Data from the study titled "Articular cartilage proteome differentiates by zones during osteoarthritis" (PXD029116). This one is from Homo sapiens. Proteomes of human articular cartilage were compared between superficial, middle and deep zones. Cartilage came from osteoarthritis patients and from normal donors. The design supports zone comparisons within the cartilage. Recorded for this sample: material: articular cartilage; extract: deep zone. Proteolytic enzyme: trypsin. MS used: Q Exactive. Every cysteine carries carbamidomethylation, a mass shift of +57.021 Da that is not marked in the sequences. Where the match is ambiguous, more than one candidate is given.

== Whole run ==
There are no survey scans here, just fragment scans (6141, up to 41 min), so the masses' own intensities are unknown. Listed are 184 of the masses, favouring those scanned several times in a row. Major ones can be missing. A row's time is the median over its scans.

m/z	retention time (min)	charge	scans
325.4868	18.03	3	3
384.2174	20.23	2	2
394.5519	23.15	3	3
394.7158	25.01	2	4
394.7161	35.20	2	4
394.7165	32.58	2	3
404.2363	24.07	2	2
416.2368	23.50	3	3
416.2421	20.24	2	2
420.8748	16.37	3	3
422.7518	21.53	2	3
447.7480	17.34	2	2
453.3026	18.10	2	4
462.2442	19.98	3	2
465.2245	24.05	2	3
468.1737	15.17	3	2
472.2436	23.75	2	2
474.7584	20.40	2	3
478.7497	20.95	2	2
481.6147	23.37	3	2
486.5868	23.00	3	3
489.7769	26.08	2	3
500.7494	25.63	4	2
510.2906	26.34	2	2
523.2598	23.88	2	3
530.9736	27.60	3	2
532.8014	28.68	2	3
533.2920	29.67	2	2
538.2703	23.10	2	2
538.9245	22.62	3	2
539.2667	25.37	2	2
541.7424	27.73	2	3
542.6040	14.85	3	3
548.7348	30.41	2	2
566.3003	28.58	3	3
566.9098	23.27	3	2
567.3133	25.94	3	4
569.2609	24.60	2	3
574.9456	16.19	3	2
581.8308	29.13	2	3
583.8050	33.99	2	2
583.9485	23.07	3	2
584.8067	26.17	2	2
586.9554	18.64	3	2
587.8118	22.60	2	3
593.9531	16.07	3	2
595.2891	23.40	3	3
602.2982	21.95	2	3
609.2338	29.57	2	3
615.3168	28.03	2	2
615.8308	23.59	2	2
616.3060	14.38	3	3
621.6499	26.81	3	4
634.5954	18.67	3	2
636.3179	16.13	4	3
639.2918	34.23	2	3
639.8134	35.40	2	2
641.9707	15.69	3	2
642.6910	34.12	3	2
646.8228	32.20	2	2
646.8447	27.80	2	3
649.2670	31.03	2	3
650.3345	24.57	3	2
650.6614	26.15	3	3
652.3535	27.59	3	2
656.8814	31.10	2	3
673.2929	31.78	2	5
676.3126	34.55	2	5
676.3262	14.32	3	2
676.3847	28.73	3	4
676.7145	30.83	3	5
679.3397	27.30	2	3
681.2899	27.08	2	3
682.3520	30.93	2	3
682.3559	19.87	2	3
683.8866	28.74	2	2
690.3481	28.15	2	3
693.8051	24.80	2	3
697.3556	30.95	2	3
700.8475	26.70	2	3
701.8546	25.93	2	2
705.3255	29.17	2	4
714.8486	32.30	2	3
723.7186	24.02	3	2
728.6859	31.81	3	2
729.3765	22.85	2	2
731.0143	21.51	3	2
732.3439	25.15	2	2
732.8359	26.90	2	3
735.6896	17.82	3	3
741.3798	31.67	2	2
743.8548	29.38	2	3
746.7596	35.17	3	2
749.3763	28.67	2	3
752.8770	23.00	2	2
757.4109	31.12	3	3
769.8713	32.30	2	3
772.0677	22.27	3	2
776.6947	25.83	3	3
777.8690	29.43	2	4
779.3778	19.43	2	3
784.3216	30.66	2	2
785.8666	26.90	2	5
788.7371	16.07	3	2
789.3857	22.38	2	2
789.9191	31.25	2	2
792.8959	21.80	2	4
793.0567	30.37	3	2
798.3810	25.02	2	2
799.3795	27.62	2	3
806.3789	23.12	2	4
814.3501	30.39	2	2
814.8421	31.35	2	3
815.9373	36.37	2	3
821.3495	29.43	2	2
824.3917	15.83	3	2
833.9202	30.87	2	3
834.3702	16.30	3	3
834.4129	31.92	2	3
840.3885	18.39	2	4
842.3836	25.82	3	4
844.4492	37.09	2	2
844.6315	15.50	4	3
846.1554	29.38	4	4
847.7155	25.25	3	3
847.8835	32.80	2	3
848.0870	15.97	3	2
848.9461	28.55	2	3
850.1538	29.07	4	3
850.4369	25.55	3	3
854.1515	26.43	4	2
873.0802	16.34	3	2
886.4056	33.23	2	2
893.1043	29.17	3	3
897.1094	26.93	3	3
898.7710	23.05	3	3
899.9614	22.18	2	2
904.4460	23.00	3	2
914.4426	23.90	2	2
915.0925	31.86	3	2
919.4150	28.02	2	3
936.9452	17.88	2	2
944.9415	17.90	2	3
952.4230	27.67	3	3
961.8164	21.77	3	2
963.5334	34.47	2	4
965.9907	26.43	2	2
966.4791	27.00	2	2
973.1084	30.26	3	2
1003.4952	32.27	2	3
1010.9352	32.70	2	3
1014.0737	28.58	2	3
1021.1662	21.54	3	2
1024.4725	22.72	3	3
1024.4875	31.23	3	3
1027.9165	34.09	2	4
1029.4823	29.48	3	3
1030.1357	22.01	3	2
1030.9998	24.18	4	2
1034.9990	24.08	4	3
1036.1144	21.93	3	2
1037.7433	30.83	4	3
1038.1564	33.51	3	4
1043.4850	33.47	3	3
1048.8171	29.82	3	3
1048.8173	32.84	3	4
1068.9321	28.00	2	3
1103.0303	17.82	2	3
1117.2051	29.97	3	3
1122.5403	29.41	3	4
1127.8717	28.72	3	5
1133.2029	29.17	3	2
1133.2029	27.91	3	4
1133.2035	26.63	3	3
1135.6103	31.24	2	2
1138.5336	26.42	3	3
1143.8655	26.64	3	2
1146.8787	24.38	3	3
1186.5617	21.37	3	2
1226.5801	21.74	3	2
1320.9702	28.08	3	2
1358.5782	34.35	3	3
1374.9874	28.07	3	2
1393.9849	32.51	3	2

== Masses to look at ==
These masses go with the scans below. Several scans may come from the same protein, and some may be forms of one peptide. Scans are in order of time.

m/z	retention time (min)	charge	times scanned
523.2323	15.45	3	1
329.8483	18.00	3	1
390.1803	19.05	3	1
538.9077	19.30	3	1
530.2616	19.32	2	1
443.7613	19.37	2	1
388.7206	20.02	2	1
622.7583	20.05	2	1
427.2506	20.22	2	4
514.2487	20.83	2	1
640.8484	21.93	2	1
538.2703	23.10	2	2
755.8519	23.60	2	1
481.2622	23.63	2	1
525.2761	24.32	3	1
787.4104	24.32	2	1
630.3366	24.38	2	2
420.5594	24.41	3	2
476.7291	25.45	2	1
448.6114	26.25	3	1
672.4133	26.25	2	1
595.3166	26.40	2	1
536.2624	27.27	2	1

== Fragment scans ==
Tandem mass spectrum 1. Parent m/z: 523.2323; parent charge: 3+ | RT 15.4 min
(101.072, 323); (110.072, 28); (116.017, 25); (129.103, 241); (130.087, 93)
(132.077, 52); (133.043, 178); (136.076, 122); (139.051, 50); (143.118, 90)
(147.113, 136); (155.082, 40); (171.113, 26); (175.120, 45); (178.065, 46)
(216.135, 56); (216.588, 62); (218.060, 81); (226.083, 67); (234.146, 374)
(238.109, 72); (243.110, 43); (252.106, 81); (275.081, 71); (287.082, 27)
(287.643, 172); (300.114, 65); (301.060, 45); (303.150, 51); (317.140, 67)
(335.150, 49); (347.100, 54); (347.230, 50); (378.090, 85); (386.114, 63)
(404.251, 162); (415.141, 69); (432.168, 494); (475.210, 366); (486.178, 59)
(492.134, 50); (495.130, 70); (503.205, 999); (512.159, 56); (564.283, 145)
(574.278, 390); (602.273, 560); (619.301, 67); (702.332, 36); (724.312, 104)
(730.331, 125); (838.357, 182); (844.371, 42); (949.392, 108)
Peak assignments:
m/z 147.113: y1 +K
m/z 234.146: y2 +S
m/z 347.230: y3 +I
m/z 404.251: y4 +G
m/z 564.283: y5 +C
m/z 724.312: y6 +C
m/z 838.357: y7 +N
m/z 317.140: b2 +CR
m/z 432.168: b3 +D
m/z 216.588: b3 2+
m/z 503.205: b4 +A
m/z 252.106: b4 2+
m/z 602.273: b5 +V
m/z 730.331: b6 +Q
m/z 844.371: b7 +N
m/z 129.103: y1-H2O
m/z 130.087: y1-NH3
m/z 216.135: y2-H2O
m/z 949.392: y8-NH3
m/z 300.114: b2-NH3
m/z 415.141: b3-NH3
m/z 486.178: b4-NH3
m/z 133.043: a1
m/z 475.210: a4
m/z 574.278: a5
m/z 702.332: a6
m/z 143.118: internal AV-CO
m/z 171.113: internal AV
m/z 218.060: internal CG
m/z 243.110: internal QN
m/z 275.081: internal NC
m/z 378.090: internal CCG
m/z 492.134: internal NCCG
m/z 101.072: imm. Q
Proposed peptides:
1. CRDAVQNCCGISK (confident)

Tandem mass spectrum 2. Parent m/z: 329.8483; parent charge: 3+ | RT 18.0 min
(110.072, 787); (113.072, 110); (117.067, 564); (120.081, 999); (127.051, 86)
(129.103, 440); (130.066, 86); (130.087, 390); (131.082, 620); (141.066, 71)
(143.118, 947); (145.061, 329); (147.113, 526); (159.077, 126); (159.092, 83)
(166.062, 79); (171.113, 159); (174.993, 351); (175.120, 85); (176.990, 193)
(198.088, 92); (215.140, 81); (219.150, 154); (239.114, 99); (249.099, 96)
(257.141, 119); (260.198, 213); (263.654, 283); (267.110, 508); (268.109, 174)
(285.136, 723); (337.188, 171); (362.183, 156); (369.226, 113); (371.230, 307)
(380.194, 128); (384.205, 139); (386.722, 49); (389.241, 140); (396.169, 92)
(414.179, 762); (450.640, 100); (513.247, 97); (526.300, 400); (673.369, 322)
Peak assignments:
m/z 147.113: y1 +K
m/z 260.198: y2 +I
m/z 389.241: y3 +E
m/z 526.300: y4 +H
m/z 263.654: y4 2+
m/z 673.369: y5 +F
m/z 337.188: y5 2+
m/z 386.722: y6 2+ +V
m/z 145.061: b2 +GS
m/z 129.103: y1-H2O
m/z 130.087: y1-NH3
m/z 371.230: y3-H2O
m/z 127.051: b2-H2O
m/z 198.088: b3-H2O
m/z 117.067: a2
m/z 131.082: internal SA-CO
m/z 141.066: internal SA-H2O
m/z 143.118: internal AV-CO
m/z 159.077: internal SA
m/z 171.113: internal AV
m/z 239.114: internal HE-CO
m/z 249.099: internal HE-H2O
m/z 257.141: internal FH-CO
m/z 267.110: internal HE
m/z 285.136: internal FH
m/z 362.183: internal HEI-H2O
m/z 380.194: internal HEI
m/z 384.205: internal VFH
m/z 396.169: internal FHE-H2O
m/z 414.179: internal FHE
m/z 513.247: internal VFHE
m/z 110.072: imm. H
m/z 120.081: imm. F
Proposed peptides:
1. GSAVFHEIK (confident)

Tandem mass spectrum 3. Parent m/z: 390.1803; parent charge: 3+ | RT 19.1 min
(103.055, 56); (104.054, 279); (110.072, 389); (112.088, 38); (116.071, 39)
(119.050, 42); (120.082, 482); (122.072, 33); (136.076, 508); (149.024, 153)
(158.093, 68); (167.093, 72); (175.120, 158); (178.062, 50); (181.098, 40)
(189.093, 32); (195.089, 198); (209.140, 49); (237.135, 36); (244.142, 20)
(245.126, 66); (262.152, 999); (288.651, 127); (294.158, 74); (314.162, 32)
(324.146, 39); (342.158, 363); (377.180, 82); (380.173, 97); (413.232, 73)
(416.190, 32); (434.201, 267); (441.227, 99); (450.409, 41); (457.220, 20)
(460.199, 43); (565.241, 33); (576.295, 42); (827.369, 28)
Peak assignments:
m/z 175.120: y1 +R
m/z 262.152: y2 +S
m/z 377.180: y3 +N[+0.9840]
m/z 189.093: y3 2+
m/z 434.201: y4 +G
m/z 565.241: y5 +M
m/z 827.369: y7 +VY
m/z 342.158: b3 +FGH
m/z 441.227: b4 +V
m/z 158.093: y1-NH3
m/z 244.142: y2-H2O
m/z 245.126: y2-NH3
m/z 416.190: y4-H2O
m/z 324.146: b3-H2O
m/z 314.162: a3
m/z 413.232: a4
m/z 167.093: internal GH-CO
m/z 195.089: internal GH
m/z 209.140: internal HV-CO
m/z 237.135: internal HV
m/z 294.158: internal GHV
m/z 457.220: internal GHVY
m/z 104.054: imm. M
m/z 110.072: imm. H
m/z 112.088: imm. R-NH3
m/z 120.082: imm. F
m/z 136.076: imm. Y
Proposed peptides:
1. FGHVYMGN[+0.9840]SR (confident)

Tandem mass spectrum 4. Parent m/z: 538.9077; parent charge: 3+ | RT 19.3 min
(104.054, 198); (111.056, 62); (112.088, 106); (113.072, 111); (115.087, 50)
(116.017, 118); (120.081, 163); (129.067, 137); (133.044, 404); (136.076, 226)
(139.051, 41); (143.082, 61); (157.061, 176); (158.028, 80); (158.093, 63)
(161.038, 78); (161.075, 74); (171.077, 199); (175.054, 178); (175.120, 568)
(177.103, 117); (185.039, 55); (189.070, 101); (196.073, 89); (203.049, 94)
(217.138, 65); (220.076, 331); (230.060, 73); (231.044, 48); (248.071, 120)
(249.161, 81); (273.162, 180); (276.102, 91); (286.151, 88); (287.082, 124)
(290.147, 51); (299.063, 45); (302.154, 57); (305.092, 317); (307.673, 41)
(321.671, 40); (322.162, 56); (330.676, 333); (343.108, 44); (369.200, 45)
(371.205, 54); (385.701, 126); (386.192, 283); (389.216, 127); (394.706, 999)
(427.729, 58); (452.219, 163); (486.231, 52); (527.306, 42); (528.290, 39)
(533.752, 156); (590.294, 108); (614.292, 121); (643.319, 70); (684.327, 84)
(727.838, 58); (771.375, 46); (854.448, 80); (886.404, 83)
Peak assignments:
m/z 175.120: y1 +R
m/z 290.147: y2 +D
m/z 389.216: y3 +V
m/z 273.162: y4 2+ +R
m/z 330.676: y5 2+ +D
m/z 394.706: y6 2+ +Q
m/z 452.219: y7 2+ +D
m/z 533.752: y8 2+ +Y
m/z 590.294: y9 2+ +L
m/z 684.327: y11 2+ +GM
m/z 727.838: y12 2+ +S
m/z 248.071: b2 +CS
m/z 305.092: b3 +G
m/z 158.093: y1-NH3
m/z 371.205: y3-H2O
m/z 527.306: y4-H2O
m/z 528.290: y4-NH3
m/z 643.319: y5-NH3
m/z 321.671: y5-H2O 2+
m/z 322.162: y5-NH3 2+
m/z 771.375: y6-NH3
m/z 385.701: y6-H2O 2+
m/z 386.192: y6-NH3 2+
m/z 886.404: y7-NH3
m/z 230.060: b2-H2O
m/z 287.082: b3-H2O
m/z 133.044: a1
m/z 220.076: a2
m/z 161.075: internal GM-CO
m/z 189.070: internal GM
m/z 276.102: internal SGM
m/z 302.154: internal GML
m/z 486.231: internal DRVD
m/z 104.054: imm. M
m/z 112.088: imm. R-NH3
m/z 136.076: imm. Y
Proposed peptides:
1. CSGMLYDQDRVDR (confident)

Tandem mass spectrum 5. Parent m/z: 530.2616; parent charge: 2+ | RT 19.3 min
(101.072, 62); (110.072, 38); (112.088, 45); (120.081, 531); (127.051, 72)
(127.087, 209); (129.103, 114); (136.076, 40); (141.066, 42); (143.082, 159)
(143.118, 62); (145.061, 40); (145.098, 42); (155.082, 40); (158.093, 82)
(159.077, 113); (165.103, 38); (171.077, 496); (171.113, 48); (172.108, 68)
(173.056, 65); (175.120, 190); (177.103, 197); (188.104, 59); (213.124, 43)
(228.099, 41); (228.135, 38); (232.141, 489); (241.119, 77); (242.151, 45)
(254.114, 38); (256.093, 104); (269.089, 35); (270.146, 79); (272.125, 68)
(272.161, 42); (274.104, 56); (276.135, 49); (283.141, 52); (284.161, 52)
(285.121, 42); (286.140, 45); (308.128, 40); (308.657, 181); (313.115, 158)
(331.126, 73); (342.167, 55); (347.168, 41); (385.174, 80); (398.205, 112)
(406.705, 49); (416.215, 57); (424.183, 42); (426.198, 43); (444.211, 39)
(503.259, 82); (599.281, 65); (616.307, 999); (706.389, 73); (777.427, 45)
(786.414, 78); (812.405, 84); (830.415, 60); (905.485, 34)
Peak assignments:
m/z 175.120: y1 +R
m/z 232.141: y2 +G
m/z 347.168: y3 +D
m/z 503.259: y5 +GV
m/z 616.307: y6 +P[+15.9949]
m/z 308.657: y6 2+
m/z 786.414: y8 +GL
m/z 173.056: b2 +GD
m/z 274.104: b3 +T
m/z 331.126: b4 +G
m/z 444.211: b5 +L
m/z 158.093: y1-NH3
m/z 599.281: y6-NH3
m/z 256.093: b3-H2O
m/z 313.115: b4-H2O
m/z 426.198: b5-H2O
m/z 145.061: a2
m/z 416.215: a5
m/z 141.066: internal TG-H2O
m/z 143.082: internal P[+15.9949]G-CO
m/z 143.118: internal GL-CO
m/z 159.077: internal TG
m/z 171.077: internal P[+15.9949]G
m/z 171.113: internal GL
m/z 270.146: internal P[+15.9949]GV
m/z 272.125: internal GVD
m/z 272.161: internal TGL
m/z 284.161: internal GLP[+15.9949]
m/z 385.174: internal P[+15.9949]GVD
m/z 112.088: imm. R-NH3
Proposed peptides:
1. GDTGLP[+15.9949]GVDGR (fairly confident)

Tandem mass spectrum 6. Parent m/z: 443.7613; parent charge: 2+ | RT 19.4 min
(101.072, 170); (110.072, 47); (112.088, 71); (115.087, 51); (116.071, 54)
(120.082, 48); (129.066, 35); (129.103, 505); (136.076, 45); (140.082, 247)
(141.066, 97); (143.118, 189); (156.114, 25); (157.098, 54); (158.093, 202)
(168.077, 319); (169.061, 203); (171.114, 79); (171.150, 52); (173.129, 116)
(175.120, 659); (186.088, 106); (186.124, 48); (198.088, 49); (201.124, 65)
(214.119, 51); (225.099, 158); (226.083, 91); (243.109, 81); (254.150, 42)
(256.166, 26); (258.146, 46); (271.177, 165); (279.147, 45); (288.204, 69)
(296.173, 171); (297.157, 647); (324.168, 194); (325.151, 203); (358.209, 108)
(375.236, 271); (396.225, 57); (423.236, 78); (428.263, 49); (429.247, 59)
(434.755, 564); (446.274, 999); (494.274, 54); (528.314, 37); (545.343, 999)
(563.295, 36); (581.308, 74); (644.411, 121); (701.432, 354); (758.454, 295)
Peak assignments:
m/z 175.120: y1 +R
m/z 288.204: y2 +L
m/z 375.236: y3 +S
m/z 446.274: y4 +A
m/z 545.343: y5 +V
m/z 644.411: y6 +V
m/z 701.432: y7 +G
m/z 758.454: y8 +G
m/z 186.088: b2 +QG
m/z 243.109: b3 +G
m/z 271.177: y2-NH3
m/z 358.209: y3-NH3
m/z 428.263: y4-H2O
m/z 429.247: y4-NH3
m/z 528.314: y5-NH3
m/z 168.077: b2-H2O
m/z 169.061: b2-NH3
m/z 225.099: b3-H2O
m/z 226.083: b3-NH3
m/z 324.168: b4-H2O
m/z 325.151: b4-NH3
m/z 423.236: b5-H2O
m/z 494.274: b6-H2O
m/z 581.308: b7-H2O
m/z 101.072: a1
m/z 158.093: a2
m/z 434.755: precursor-H2O 2+
m/z 129.103: internal GV-CO
m/z 143.118: internal VA-CO
m/z 157.098: internal GV
m/z 171.114: internal VA
m/z 173.129: internal SL-CO
m/z 201.124: internal SL
m/z 214.119: internal GGV
m/z 256.166: internal GVV
m/z 258.146: internal VAS
m/z 112.088: imm. R-NH3
Proposed peptides:
1. QGGVVASLR (confident)

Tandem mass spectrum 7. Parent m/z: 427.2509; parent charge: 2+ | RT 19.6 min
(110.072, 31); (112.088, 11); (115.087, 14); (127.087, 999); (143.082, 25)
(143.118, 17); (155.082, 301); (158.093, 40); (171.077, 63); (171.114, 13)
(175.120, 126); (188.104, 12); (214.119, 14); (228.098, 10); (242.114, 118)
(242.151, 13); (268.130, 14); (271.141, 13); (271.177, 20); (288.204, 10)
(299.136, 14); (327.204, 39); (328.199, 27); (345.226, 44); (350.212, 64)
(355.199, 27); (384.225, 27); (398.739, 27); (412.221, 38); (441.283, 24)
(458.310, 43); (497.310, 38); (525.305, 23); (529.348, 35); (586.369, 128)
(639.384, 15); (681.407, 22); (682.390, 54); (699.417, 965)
Peak assignments:
m/z 175.120: y1 +R
m/z 288.204: y2 +L
m/z 345.226: y3 +G
m/z 458.310: y4 +L
m/z 529.348: y5 +A
m/z 586.369: y6 +G
m/z 699.417: y7 +P[+15.9949]
m/z 350.212: y7 2+
m/z 398.739: y8 2+ +P
m/z 155.082: b2 +GP
m/z 268.130: b3 +P[+15.9949]
m/z 158.093: y1-NH3
m/z 271.177: y2-NH3
m/z 328.199: y3-NH3
m/z 441.283: y4-NH3
m/z 682.390: y7-NH3
m/z 127.087: a2
m/z 143.082: internal P[+15.9949]G-CO
m/z 143.118: internal LG-CO
m/z 171.077: internal P[+15.9949]G
m/z 171.114: internal LG
m/z 242.114: internal P[+15.9949]GA
m/z 242.151: internal GAL
m/z 355.199: internal P[+15.9949]GAL
m/z 412.221: internal P[+15.9949]GALG
m/z 525.305: internal P[+15.9949]GALGL
m/z 112.088: imm. R-NH3
Proposed peptides:
1. GPP[+15.9949]GALGLR (fairly confident)

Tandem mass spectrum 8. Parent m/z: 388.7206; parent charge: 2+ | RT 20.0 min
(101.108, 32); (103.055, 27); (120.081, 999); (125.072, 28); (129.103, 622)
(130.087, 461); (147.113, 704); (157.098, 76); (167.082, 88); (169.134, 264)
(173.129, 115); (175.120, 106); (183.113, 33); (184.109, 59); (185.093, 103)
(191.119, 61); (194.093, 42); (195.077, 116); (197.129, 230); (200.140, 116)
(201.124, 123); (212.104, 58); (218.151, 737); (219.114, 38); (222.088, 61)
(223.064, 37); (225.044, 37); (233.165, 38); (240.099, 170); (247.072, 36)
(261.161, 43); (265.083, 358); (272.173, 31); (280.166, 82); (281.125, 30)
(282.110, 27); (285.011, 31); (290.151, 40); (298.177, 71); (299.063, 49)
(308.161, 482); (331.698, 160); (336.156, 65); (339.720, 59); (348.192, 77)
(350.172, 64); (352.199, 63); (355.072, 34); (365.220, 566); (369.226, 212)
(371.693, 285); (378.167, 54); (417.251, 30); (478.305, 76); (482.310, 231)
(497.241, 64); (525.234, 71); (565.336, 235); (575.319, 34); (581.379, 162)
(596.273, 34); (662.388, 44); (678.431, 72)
Peak assignments:
m/z 147.113: y1 +K
m/z 218.151: y2 +A
m/z 365.220: y3 +F
m/z 478.305: y4 +I
m/z 565.336: y5 +S
m/z 662.388: y6 +P
m/z 331.698: y6 2+
m/z 212.104: b2 +NP
m/z 129.103: y1-H2O
m/z 130.087: y1-NH3
m/z 200.140: y2-H2O
m/z 201.124: y2-NH3
m/z 348.192: y3-NH3
m/z 194.093: b2-H2O
m/z 195.077: b2-NH3
m/z 281.125: b3-H2O
m/z 282.110: b3-NH3
m/z 184.109: a2
m/z 157.098: internal PS-CO
m/z 167.082: internal PS-H2O
m/z 185.093: internal PS
m/z 191.119: internal FA-CO
m/z 219.114: internal FA
m/z 233.165: internal IF-CO
m/z 261.161: internal IF
m/z 280.166: internal PSI-H2O
m/z 298.177: internal PSI
m/z 101.108: imm. K
m/z 120.081: imm. F
Proposed peptides:
1. NPSIFAK (confident)

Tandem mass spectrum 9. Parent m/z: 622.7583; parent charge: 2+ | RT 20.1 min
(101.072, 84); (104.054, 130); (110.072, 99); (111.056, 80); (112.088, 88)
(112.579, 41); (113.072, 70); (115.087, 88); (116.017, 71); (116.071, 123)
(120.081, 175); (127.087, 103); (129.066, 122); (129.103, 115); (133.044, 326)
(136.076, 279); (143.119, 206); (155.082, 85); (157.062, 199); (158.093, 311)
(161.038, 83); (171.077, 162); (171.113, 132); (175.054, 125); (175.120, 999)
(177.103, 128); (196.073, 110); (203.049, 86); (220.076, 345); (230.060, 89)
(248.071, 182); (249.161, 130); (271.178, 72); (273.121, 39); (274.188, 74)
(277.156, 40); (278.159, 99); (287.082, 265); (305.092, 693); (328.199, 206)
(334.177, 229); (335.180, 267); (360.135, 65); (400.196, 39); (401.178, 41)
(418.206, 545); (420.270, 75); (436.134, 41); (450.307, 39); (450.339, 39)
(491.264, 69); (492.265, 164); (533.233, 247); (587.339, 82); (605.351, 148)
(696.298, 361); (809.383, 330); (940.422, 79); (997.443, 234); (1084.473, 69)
Relative to scan 4, the neutral mass is about 370.20 Da lighter. Shared peaks include that scan's b2, b3 and y1.
Peak assignments:
m/z 175.120: y1 +R
m/z 418.206: y3 +QD
m/z 533.233: y4 +D
m/z 696.298: y5 +Y
m/z 809.383: y6 +L
m/z 940.422: y7 +M
m/z 997.443: y8 +G
m/z 1084.473: y9 +S
m/z 248.071: b2 +CS
m/z 305.092: b3 +G
m/z 436.134: b4 +M
m/z 158.093: y1-NH3
m/z 273.121: y2-NH3
m/z 400.196: y3-H2O
m/z 401.178: y3-NH3
m/z 230.060: b2-H2O
m/z 287.082: b3-H2O
m/z 133.044: a1
m/z 220.076: a2
m/z 249.161: internal LY-CO
m/z 277.156: internal LY
m/z 101.072: imm. Q
m/z 104.054: imm. M
m/z 112.088: imm. R-NH3
m/z 136.076: imm. Y
Proposed peptides:
1. CSGMLYDQDR (confident)

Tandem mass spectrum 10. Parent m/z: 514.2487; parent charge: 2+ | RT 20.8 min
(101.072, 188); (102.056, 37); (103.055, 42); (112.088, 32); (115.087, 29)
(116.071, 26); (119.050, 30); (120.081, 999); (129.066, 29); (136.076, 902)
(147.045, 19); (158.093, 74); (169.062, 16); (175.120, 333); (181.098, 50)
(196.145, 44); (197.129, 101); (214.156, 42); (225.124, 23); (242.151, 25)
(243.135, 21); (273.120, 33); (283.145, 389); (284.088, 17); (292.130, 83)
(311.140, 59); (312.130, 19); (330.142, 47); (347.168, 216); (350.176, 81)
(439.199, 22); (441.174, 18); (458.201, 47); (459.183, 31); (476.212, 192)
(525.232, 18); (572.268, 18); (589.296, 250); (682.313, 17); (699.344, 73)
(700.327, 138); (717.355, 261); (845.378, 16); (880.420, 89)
Peak assignments:
m/z 175.120: y1 +R
m/z 347.168: y3 +GD
m/z 476.212: y4 +E
m/z 589.296: y5 +I
m/z 717.355: y6 +Q
m/z 880.420: y7 +Y
m/z 311.140: b2 +FY
m/z 439.199: b3 +Q
m/z 158.093: y1-NH3
m/z 273.120: y2-NH3
m/z 330.142: y3-NH3
m/z 458.201: y4-H2O
m/z 459.183: y4-NH3
m/z 572.268: y5-NH3
m/z 699.344: y6-H2O
m/z 700.327: y6-NH3
m/z 350.176: y6-H2O 2+
m/z 283.145: a2
m/z 214.156: internal QI-CO
m/z 225.124: internal IE-H2O
m/z 242.151: internal QI
m/z 243.135: internal IE
m/z 292.130: internal YQ
m/z 101.072: imm. Q
m/z 102.056: imm. E
m/z 112.088: imm. R-NH3
m/z 120.081: imm. F
m/z 136.076: imm. Y
Proposed peptides:
1. FYQIEGDR (confident)

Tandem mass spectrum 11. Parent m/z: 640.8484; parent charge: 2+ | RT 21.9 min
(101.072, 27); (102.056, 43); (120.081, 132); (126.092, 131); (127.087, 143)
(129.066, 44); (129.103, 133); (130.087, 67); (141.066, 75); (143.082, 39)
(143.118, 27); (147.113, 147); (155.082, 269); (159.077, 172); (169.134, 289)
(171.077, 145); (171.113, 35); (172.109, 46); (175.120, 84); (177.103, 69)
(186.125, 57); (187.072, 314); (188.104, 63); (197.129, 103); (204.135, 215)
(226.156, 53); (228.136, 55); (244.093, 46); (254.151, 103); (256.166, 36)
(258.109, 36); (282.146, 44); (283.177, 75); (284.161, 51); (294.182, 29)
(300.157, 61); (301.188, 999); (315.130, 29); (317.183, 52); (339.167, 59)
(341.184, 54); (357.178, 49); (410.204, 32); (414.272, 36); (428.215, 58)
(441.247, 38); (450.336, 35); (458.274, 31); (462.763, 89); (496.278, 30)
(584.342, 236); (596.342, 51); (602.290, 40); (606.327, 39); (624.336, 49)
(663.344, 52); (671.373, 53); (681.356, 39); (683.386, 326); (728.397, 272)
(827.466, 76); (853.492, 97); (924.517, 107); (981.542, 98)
Peak assignments:
m/z 147.113: y1 +K
m/z 204.135: y2 +G
m/z 301.188: y3 +P
m/z 414.272: y4 +L
m/z 584.342: y6 +P[+15.9949]G
m/z 671.373: y7 +S
m/z 728.397: y8 +G
m/z 827.466: y9 +V
m/z 924.517: y10 +P
m/z 462.763: y10 2+
m/z 981.542: y11 +G
m/z 187.072: b2 +GE
m/z 300.157: b3 +L
m/z 357.178: b4 +G
m/z 129.103: y1-H2O
m/z 130.087: y1-NH3
m/z 186.125: y2-H2O
m/z 283.177: y3-H2O
m/z 284.161: y3-NH3
m/z 282.146: b3-H2O
m/z 339.167: b4-H2O
m/z 159.077: a2
m/z 127.087: internal GP-CO
m/z 143.082: internal P[+15.9949]G-CO
m/z 143.118: internal LG-CO
m/z 155.082: internal GP
m/z 169.134: internal PV-CO
m/z 171.077: internal P[+15.9949]G
m/z 171.113: internal LG
m/z 197.129: internal PV
m/z 254.151: internal GPV
m/z 258.109: internal GSP[+15.9949]
m/z 315.130: internal GSP[+15.9949]G
m/z 341.184: internal PVGS
m/z 102.056: imm. E
Proposed peptides:
1. GELGPVGSP[+15.9949]GLPGK (leaning)

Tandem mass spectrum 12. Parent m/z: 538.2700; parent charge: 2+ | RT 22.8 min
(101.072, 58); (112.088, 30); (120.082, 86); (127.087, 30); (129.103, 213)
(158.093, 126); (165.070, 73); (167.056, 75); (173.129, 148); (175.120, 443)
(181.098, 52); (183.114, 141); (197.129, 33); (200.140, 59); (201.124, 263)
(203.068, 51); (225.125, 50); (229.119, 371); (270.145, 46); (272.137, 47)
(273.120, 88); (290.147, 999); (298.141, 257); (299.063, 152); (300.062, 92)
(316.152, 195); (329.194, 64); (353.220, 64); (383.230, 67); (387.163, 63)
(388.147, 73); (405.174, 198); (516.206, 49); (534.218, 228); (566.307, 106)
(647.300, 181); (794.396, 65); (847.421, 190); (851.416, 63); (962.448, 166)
Peak assignments:
m/z 175.120: y1 +R
m/z 290.147: y2 +D
m/z 405.174: y3 +N[+0.9840]
m/z 534.218: y4 +E
m/z 647.300: y5 +L
m/z 847.421: y7 +SL
m/z 962.448: y8 +D
m/z 229.119: b2 +ID
m/z 316.152: b3 +S
m/z 158.093: y1-NH3
m/z 272.137: y2-H2O
m/z 273.120: y2-NH3
m/z 387.163: y3-H2O
m/z 388.147: y3-NH3
m/z 516.206: y4-H2O
m/z 298.141: b3-H2O
m/z 201.124: a2
m/z 203.068: internal DS
m/z 112.088: imm. R-NH3
Proposed peptides:
1. IDSLLEN[+0.9840]DR (confident)

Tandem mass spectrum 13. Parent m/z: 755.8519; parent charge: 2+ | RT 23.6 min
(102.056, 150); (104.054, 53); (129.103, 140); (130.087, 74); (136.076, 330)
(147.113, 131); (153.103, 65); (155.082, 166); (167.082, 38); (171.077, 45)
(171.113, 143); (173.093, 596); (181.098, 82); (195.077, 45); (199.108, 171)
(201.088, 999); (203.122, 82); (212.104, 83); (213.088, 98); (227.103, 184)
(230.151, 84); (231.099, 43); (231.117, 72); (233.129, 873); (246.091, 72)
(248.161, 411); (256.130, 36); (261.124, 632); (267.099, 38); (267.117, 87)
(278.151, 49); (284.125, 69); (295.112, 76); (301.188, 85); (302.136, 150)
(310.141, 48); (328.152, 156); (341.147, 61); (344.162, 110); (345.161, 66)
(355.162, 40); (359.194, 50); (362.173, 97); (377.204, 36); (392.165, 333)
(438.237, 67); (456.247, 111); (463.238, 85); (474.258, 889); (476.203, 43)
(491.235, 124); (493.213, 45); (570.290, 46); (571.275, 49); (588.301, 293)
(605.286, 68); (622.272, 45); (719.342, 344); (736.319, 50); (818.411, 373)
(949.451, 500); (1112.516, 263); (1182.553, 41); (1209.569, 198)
Peak assignments:
m/z 147.113: y1 +K
m/z 248.161: y2 +T
m/z 377.204: y3 +E
m/z 474.258: y4 +P
m/z 588.301: y5 +N
m/z 719.342: y6 +M
m/z 818.411: y7 +V
m/z 949.451: y8 +M
m/z 1112.516: y9 +Y
m/z 1209.569: y10 +P
m/z 605.286: y10 2+
m/z 201.088: b2 +AE
m/z 302.136: b3 +T
m/z 129.103: y1-H2O
m/z 130.087: y1-NH3
m/z 230.151: y2-H2O
m/z 359.194: y3-H2O
m/z 456.247: y4-H2O
m/z 570.290: y5-H2O
m/z 571.275: y5-NH3
m/z 284.125: b3-H2O
m/z 173.093: a2
m/z 171.113: internal TP-CO
m/z 181.098: internal TP-H2O
m/z 199.108: internal TP
m/z 203.122: internal MV-CO
m/z 212.104: internal NP
m/z 213.088: internal ET-H2O
m/z 227.103: internal PE
m/z 231.099: internal ET
m/z 231.117: internal MV
m/z 233.129: internal PY-CO
m/z 246.091: internal MN
m/z 261.124: internal PY
m/z 267.117: internal YM-CO
m/z 295.112: internal YM
m/z 310.141: internal ETP-H2O
m/z 328.152: internal ETP
m/z 341.147: internal NPE
m/z 344.162: internal TPY-H2O
m/z 345.161: internal VMN
m/z 362.173: internal TPY
m/z 392.165: internal PYM
m/z 476.203: internal MVMN
m/z 491.235: internal PYMV
m/z 493.213: internal TPYM
m/z 622.272: internal PYMVM
m/z 736.319: internal PYMVMN
m/z 102.056: imm. E
m/z 104.054: imm. M
m/z 136.076: imm. Y
Proposed peptides:
1. AETPYMVMNPETK (confident)

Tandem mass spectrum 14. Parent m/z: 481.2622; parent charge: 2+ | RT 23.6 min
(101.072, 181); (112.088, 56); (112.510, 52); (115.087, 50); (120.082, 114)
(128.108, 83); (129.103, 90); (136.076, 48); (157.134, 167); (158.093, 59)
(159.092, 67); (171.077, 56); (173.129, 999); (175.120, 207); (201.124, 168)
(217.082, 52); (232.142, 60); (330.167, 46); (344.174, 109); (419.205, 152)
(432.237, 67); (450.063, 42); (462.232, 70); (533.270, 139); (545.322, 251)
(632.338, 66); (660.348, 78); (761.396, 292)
Peak assignments:
m/z 175.120: y1 +R
m/z 432.237: y3 +AW
m/z 545.322: y4 +L
m/z 660.348: y5 +D
m/z 761.396: y6 +T
m/z 201.124: b2 +TV
m/z 158.093: y1-NH3
m/z 344.174: y2-NH3
m/z 173.129: a2
m/z 217.082: internal TD
m/z 330.167: internal TDL
m/z 112.088: imm. R-NH3
m/z 159.092: imm. W
Proposed peptides:
1. TVTDLAWR (confident)

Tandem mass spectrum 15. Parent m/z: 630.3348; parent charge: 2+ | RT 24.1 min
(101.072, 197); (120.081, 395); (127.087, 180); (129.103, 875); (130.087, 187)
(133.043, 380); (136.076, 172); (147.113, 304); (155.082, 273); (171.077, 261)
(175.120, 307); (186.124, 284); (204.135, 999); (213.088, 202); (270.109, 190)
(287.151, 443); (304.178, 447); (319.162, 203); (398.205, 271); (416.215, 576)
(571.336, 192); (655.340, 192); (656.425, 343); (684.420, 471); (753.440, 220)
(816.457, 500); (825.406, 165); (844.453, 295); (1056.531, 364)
Peak assignments:
m/z 147.113: y1 +K
m/z 204.135: y2 +G
m/z 319.162: y3 +D
m/z 416.215: y4 +P
m/z 304.178: b2 +FR
m/z 571.336: b5 +IPG
m/z 684.420: b6 +L
m/z 844.453: b7 +C
m/z 1056.531: b9 +PD
m/z 129.103: y1-H2O
m/z 130.087: y1-NH3
m/z 186.124: y2-H2O
m/z 398.205: y4-H2O
m/z 287.151: b2-NH3
m/z 656.425: a6
m/z 816.457: a7
m/z 127.087: internal PG-CO
m/z 155.082: internal PG
m/z 213.088: internal PD
m/z 270.109: internal PDG
m/z 120.081: imm. F
m/z 133.043: imm. C(cam)
Proposed peptides:
1. FRIPGLCPDGK (confident)

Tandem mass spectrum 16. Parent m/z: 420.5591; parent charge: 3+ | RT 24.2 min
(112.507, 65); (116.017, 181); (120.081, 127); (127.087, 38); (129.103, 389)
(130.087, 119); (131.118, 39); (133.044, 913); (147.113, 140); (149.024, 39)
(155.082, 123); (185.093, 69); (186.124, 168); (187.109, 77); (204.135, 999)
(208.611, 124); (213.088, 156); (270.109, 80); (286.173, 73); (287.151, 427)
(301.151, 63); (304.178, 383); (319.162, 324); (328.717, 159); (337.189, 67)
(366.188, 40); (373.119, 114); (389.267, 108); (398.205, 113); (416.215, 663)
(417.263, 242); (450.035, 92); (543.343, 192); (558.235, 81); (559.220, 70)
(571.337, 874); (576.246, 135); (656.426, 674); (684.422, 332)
The same neutral mass as scan 15, in a different charge state and at about the same time. Recurring here: that scan's b2, b5, b6, y1, y2, y3 and y4.
Peak assignments:
m/z 147.113: y1 +K
m/z 204.135: y2 +G
m/z 319.162: y3 +D
m/z 416.215: y4 +P
m/z 208.611: y4 2+
m/z 576.246: y5 +C
m/z 304.178: b2 +FR
m/z 417.263: b3 +I
m/z 571.337: b5 +PG
m/z 286.173: b5 2+
m/z 684.422: b6 +L
m/z 129.103: y1-H2O
m/z 130.087: y1-NH3
m/z 186.124: y2-H2O
m/z 187.109: y2-NH3
m/z 301.151: y3-H2O
m/z 398.205: y4-H2O
m/z 558.235: y5-H2O
m/z 559.220: y5-NH3
m/z 287.151: b2-NH3
m/z 389.267: a3
m/z 543.343: a5
m/z 656.426: a6
m/z 127.087: internal PG-CO
m/z 155.082: internal PG
m/z 185.093: internal PD-CO
m/z 213.088: internal PD
m/z 270.109: internal PDG
m/z 373.119: internal CPD
m/z 120.081: imm. F
m/z 133.044: imm. C(cam)
Proposed peptides:
1. FRIPGLCPDGK (confident)

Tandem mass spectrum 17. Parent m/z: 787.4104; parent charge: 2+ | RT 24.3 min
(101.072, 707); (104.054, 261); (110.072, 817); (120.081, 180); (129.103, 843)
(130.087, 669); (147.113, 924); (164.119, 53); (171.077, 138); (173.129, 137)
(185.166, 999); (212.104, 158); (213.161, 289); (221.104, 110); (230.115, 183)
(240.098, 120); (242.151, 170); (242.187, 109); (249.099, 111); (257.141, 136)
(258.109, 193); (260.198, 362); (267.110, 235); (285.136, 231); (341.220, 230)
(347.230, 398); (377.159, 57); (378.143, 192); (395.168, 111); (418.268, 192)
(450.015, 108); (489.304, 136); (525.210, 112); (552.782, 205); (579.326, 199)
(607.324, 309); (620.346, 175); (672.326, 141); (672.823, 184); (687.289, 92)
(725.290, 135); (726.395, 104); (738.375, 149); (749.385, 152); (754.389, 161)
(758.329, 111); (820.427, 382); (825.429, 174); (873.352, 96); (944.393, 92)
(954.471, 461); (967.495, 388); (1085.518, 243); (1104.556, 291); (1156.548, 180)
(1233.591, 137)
Peak assignments:
m/z 147.113: y1 +K
m/z 260.198: y2 +L
m/z 347.230: y3 +S
m/z 418.268: y4 +A
m/z 489.304: y5 +A
m/z 620.346: y6 +M
m/z 749.385: y7 +E
m/z 820.427: y8 +A
m/z 967.495: y9 +F
m/z 1104.556: y10 +H
m/z 552.782: y10 2+
m/z 1233.591: y11 +E
m/z 213.161: b2 +VI
m/z 341.220: b3 +Q
m/z 607.324: b5 +EH
m/z 754.389: b6 +F
m/z 825.429: b7 +A
m/z 954.471: b8 +E
m/z 1085.518: b9 +M
m/z 1156.548: b10 +A
m/z 129.103: y1-H2O
m/z 130.087: y1-NH3
m/z 242.187: y2-H2O
m/z 672.326: y12-H2O 2+
m/z 672.823: y12-NH3 2+
m/z 185.166: a2
m/z 579.326: a5
m/z 726.395: a6
m/z 212.104: internal AAS-H2O
m/z 230.115: internal AAS
m/z 240.098: internal QE-H2O
m/z 242.151: internal IQ
m/z 249.099: internal EH-H2O
m/z 257.141: internal HF-CO
m/z 258.109: internal QE
m/z 267.110: internal EH
m/z 285.136: internal HF
m/z 377.159: internal QEH-H2O
m/z 395.168: internal QEH
m/z 101.072: imm. Q
m/z 104.054: imm. M
m/z 110.072: imm. H
m/z 120.081: imm. F
Proposed peptides:
1. VIQEHFAEMAASLK (confident)

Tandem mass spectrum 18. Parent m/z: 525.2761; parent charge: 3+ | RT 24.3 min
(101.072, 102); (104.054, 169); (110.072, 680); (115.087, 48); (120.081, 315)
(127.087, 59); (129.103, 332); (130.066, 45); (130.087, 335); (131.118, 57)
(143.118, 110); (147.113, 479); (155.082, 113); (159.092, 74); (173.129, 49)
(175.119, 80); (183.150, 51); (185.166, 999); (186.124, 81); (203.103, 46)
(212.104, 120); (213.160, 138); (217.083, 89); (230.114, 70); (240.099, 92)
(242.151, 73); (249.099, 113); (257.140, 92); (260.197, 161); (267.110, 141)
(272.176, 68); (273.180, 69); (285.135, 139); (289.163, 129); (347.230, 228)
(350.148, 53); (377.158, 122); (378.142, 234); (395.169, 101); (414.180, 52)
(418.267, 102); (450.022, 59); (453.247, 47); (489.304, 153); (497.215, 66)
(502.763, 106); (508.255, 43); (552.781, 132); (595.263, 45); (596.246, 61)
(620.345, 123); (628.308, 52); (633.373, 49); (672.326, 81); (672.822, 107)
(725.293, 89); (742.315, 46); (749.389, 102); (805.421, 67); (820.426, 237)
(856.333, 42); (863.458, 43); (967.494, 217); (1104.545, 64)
The same neutral mass as scan 17, in a different charge state and at about the same time. Shared peaks include that scan's y4, y5, y6, y7, y8, y9, y10 and y10 2+.
Peak assignments:
m/z 147.113: y1 +K
m/z 260.197: y2 +L
m/z 347.230: y3 +S
m/z 418.267: y4 +A
m/z 489.304: y5 +A
m/z 620.345: y6 +M
m/z 749.389: y7 +E
m/z 820.426: y8 +A
m/z 967.494: y9 +F
m/z 1104.545: y10 +H
m/z 552.781: y10 2+
m/z 213.160: b2 +VI
m/z 129.103: y1-H2O
m/z 130.087: y1-NH3
m/z 672.326: y12-H2O 2+
m/z 672.822: y12-NH3 2+
m/z 185.166: a2
m/z 212.104: internal AAS-H2O
m/z 230.114: internal AAS
m/z 242.151: internal IQ
m/z 249.099: internal EH-H2O
m/z 257.140: internal HF-CO
m/z 267.110: internal EH
m/z 285.135: internal HF
m/z 377.158: internal QEH-H2O
m/z 395.169: internal QEH
m/z 414.180: internal EHF
m/z 508.255: internal IQEH
m/z 101.072: imm. Q
m/z 104.054: imm. M
m/z 110.072: imm. H
m/z 120.081: imm. F
Proposed peptides:
1. VIQEHFAEMAASLK (confident)

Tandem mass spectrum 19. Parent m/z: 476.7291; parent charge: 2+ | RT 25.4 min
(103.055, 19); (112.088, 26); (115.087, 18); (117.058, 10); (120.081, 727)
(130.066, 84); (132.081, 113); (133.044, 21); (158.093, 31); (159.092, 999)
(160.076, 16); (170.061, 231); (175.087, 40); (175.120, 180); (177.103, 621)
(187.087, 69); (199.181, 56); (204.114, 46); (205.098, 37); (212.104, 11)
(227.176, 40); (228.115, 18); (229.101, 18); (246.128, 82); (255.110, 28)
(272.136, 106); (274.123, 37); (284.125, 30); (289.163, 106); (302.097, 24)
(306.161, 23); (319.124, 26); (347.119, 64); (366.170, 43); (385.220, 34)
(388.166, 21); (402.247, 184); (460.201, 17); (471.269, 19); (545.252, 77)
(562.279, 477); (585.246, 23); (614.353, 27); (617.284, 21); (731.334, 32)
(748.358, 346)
Peak assignments:
m/z 175.120: y1 +R
m/z 289.163: y2 +N
m/z 402.247: y3 +L
m/z 562.279: y4 +C
m/z 748.358: y5 +W
m/z 205.098: b2 +GF
m/z 158.093: y1-NH3
m/z 272.136: y2-NH3
m/z 385.220: y3-NH3
m/z 545.252: y4-NH3
m/z 731.334: y5-NH3
m/z 366.170: y5-NH3 2+
m/z 187.087: b2-H2O
m/z 177.103: a2
m/z 246.128: internal CL-CO
m/z 274.123: internal CL
m/z 319.124: internal WC-CO
m/z 347.119: internal WC
m/z 388.166: internal CLN
m/z 460.201: internal WCL
m/z 112.088: imm. R-NH3
m/z 120.081: imm. F
m/z 133.044: imm. C(cam)
m/z 159.092: imm. W
Proposed peptides:
1. GFWCLNR (confident)

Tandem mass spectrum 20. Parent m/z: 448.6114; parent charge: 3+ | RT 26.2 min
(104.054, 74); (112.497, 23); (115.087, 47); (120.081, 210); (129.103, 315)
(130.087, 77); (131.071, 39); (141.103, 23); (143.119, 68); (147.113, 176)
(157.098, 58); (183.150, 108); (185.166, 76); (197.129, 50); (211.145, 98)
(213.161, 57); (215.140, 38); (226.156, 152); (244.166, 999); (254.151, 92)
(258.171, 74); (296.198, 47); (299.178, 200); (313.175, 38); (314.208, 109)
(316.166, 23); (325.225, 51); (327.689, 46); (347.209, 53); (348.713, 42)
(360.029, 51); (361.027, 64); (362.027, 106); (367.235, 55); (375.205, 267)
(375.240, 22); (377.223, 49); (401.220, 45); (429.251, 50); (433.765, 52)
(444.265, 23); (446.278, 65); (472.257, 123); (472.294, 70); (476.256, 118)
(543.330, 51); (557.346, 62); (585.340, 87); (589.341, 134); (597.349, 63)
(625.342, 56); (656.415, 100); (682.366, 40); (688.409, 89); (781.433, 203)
Peak assignments:
m/z 147.113: y1 +K
m/z 244.166: y2 +P
m/z 375.205: y3 +M
m/z 476.256: y4 +T
m/z 589.341: y5 +L
m/z 688.409: y6 +V
m/z 375.240: b3 +VKF
m/z 446.278: b4 +A
m/z 543.330: b5 +P
m/z 656.415: b6 +I
m/z 129.103: y1-H2O
m/z 130.087: y1-NH3
m/z 226.156: y2-H2O
m/z 211.145: b2-NH3
m/z 429.251: b4-NH3
m/z 185.166: internal IV-CO
m/z 197.129: internal LT-H2O
m/z 213.161: internal IV
m/z 215.140: internal LT
m/z 296.198: internal VLT-H2O
m/z 314.208: internal VLT
m/z 316.166: internal FAP
m/z 347.209: internal KFA
m/z 444.265: internal KFAP
m/z 104.054: imm. M
m/z 120.081: imm. F
Proposed peptides:
1. VKFAPIVLTMPK (confident)

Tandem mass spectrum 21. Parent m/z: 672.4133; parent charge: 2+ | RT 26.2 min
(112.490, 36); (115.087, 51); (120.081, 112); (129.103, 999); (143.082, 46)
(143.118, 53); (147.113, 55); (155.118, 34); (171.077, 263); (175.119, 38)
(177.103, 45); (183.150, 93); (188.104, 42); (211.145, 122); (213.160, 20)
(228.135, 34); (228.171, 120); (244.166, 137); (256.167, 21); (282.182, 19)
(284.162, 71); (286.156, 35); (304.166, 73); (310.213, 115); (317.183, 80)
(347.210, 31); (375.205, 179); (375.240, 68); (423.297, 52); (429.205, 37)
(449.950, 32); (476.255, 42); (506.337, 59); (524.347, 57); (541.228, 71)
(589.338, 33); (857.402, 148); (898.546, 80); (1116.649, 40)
The same neutral mass as scan 20, in a different charge state and at about the same time. Recurring here: that scan's b3, y1, y2, y3, y4 and y5.
Peak assignments:
m/z 147.113: y1 +K
m/z 244.166: y2 +P
m/z 375.205: y3 +M
m/z 476.255: y4 +T
m/z 589.338: y5 +L
m/z 898.546: y8 +PIV
m/z 1116.649: y10 +FA
m/z 228.171: b2 +VK
m/z 375.240: b3 +F
m/z 129.103: y1-H2O
m/z 211.145: b2-NH3
m/z 282.182: internal API
m/z 310.213: internal PIV
m/z 347.210: internal KFA
m/z 423.297: internal PIVL
m/z 524.347: internal PIVLT
m/z 120.081: imm. F
Proposed peptides:
1. VKFAPIVLTMPK (confident)

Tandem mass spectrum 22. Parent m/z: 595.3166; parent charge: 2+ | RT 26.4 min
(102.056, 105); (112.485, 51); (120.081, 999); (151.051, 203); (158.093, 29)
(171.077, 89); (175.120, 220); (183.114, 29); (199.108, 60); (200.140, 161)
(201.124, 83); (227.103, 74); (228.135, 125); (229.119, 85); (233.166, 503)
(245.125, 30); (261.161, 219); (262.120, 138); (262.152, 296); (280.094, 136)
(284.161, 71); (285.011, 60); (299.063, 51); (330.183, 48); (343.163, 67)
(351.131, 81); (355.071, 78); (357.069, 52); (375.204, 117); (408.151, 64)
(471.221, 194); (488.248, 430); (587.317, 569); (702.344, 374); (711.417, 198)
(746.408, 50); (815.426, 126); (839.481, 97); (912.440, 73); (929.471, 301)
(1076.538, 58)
Peak assignments:
m/z 175.120: y1 +R
m/z 262.152: y2 +S
m/z 488.248: y4 +PE
m/z 587.317: y5 +V
m/z 702.344: y6 +D
m/z 815.426: y7 +L
m/z 929.471: y8 +N
m/z 1076.538: y9 +F
m/z 261.161: b2 +LF
m/z 375.204: b3 +N
m/z 158.093: y1-NH3
m/z 245.125: y2-NH3
m/z 471.221: y4-NH3
m/z 343.163: y6-NH3 2+
m/z 912.440: y8-NH3
m/z 233.166: a2
m/z 199.108: internal PE-CO
m/z 200.140: internal NL-CO
m/z 201.124: internal LD-CO
m/z 227.103: internal PE
m/z 228.135: internal NL
m/z 229.119: internal LD
m/z 262.120: internal FN
m/z 102.056: imm. E
m/z 120.081: imm. F
Proposed peptides:
1. LFNLDVPESR (confident)

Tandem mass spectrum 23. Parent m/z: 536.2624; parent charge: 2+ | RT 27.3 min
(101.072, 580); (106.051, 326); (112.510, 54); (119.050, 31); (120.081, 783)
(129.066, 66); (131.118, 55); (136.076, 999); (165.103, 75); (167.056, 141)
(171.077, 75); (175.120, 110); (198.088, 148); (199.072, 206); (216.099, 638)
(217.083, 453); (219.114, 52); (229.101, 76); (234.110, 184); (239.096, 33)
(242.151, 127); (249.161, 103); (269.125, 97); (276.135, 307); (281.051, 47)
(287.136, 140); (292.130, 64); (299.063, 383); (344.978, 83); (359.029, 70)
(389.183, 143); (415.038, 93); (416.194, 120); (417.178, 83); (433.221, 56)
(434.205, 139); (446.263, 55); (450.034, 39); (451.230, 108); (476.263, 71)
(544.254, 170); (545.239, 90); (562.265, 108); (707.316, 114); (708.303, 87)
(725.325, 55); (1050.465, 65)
Peak assignments:
m/z 106.051: y1 +S
m/z 234.110: y2 +Q
m/z 216.099: b2 +QS
m/z 287.136: b3 +A
m/z 434.205: b4 +F
m/z 562.265: b5 +Q
m/z 725.325: b6 +Y
m/z 217.083: y2-NH3
m/z 198.088: b2-H2O
m/z 199.072: b2-NH3
m/z 269.125: b3-H2O
m/z 416.194: b4-H2O
m/z 417.178: b4-NH3
m/z 544.254: b5-H2O
m/z 545.239: b5-NH3
m/z 707.316: b6-H2O
m/z 708.303: b6-NH3
m/z 101.072: a1
m/z 219.114: internal AF
m/z 242.151: internal LQ
m/z 276.135: internal FQ
m/z 292.130: internal QY
m/z 120.081: imm. F
m/z 136.076: imm. Y
Proposed peptides:
1. QSAFQYLQS (confident)

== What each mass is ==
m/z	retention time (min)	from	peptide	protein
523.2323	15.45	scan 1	CRDAVQNCCGISK	CILP
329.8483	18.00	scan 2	GSAVFHEIK	CILP
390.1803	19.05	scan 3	FGHVYMGN[+0.9840]SR	CILP
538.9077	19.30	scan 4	CSGMLYDQDRVDR	CILP
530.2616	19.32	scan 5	GDTGLP[+15.9949]GVDGR	COL9A1
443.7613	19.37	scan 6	QGGVVASLR	CILP
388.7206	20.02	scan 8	NPSIFAK	CILP
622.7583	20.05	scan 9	CSGMLYDQDR	CILP
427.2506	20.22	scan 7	GPP[+15.9949]GALGLR	COL9A1
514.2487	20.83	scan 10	FYQIEGDR	CILP
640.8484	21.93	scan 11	GELGPVGSP[+15.9949]GLPGK (uncertain)	COL9A1, if the peptide is right
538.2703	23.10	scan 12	IDSLLEN[+0.9840]DR	CLU
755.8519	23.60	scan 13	AETPYMVMNPETK	CILP
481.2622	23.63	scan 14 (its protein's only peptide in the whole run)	TVTDLAWR	EMILIN3 (rests on one peptide)
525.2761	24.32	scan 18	VIQEHFAEMAASLK	COL9A1
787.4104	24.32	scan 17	VIQEHFAEMAASLK	COL9A1
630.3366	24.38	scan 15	FRIPGLCPDGK	CILP
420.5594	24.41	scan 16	FRIPGLCPDGK	CILP
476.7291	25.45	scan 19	GFWCLNR	CILP (or a close relative)
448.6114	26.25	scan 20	VKFAPIVLTMPK	CILP
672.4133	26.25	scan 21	VKFAPIVLTMPK	CILP
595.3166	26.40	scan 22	LFNLDVPESR	CILP
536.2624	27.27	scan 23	QSAFQYLQS	CILP

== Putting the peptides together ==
- Scans 1, 2, 3, 4, 6, 8, 9, 10, 13, 15, 16, 19, 20, 21, 22 and 23: 14 peptides of Cartilage intermediate layer protein 1 (CILP, O75339). These scans cover residues 39-45, 116-122, 262-272, 280-291, 306-318, 447-459, 507-516, 561-569, 741-750, 914-921, 1010-1022, 1127-1135 and 1165-1173 of its 1184 residues. 1 of the peptides could also come from a close relative.
- Scans 5, 7, 17 and 18: 3 peptides of Collagen alpha-1(IX) chain (COL9A1, P20849). These scans cover residues 535-545, 769-782 and 823-831 of its 921 residues. Scan 11 may belong here too.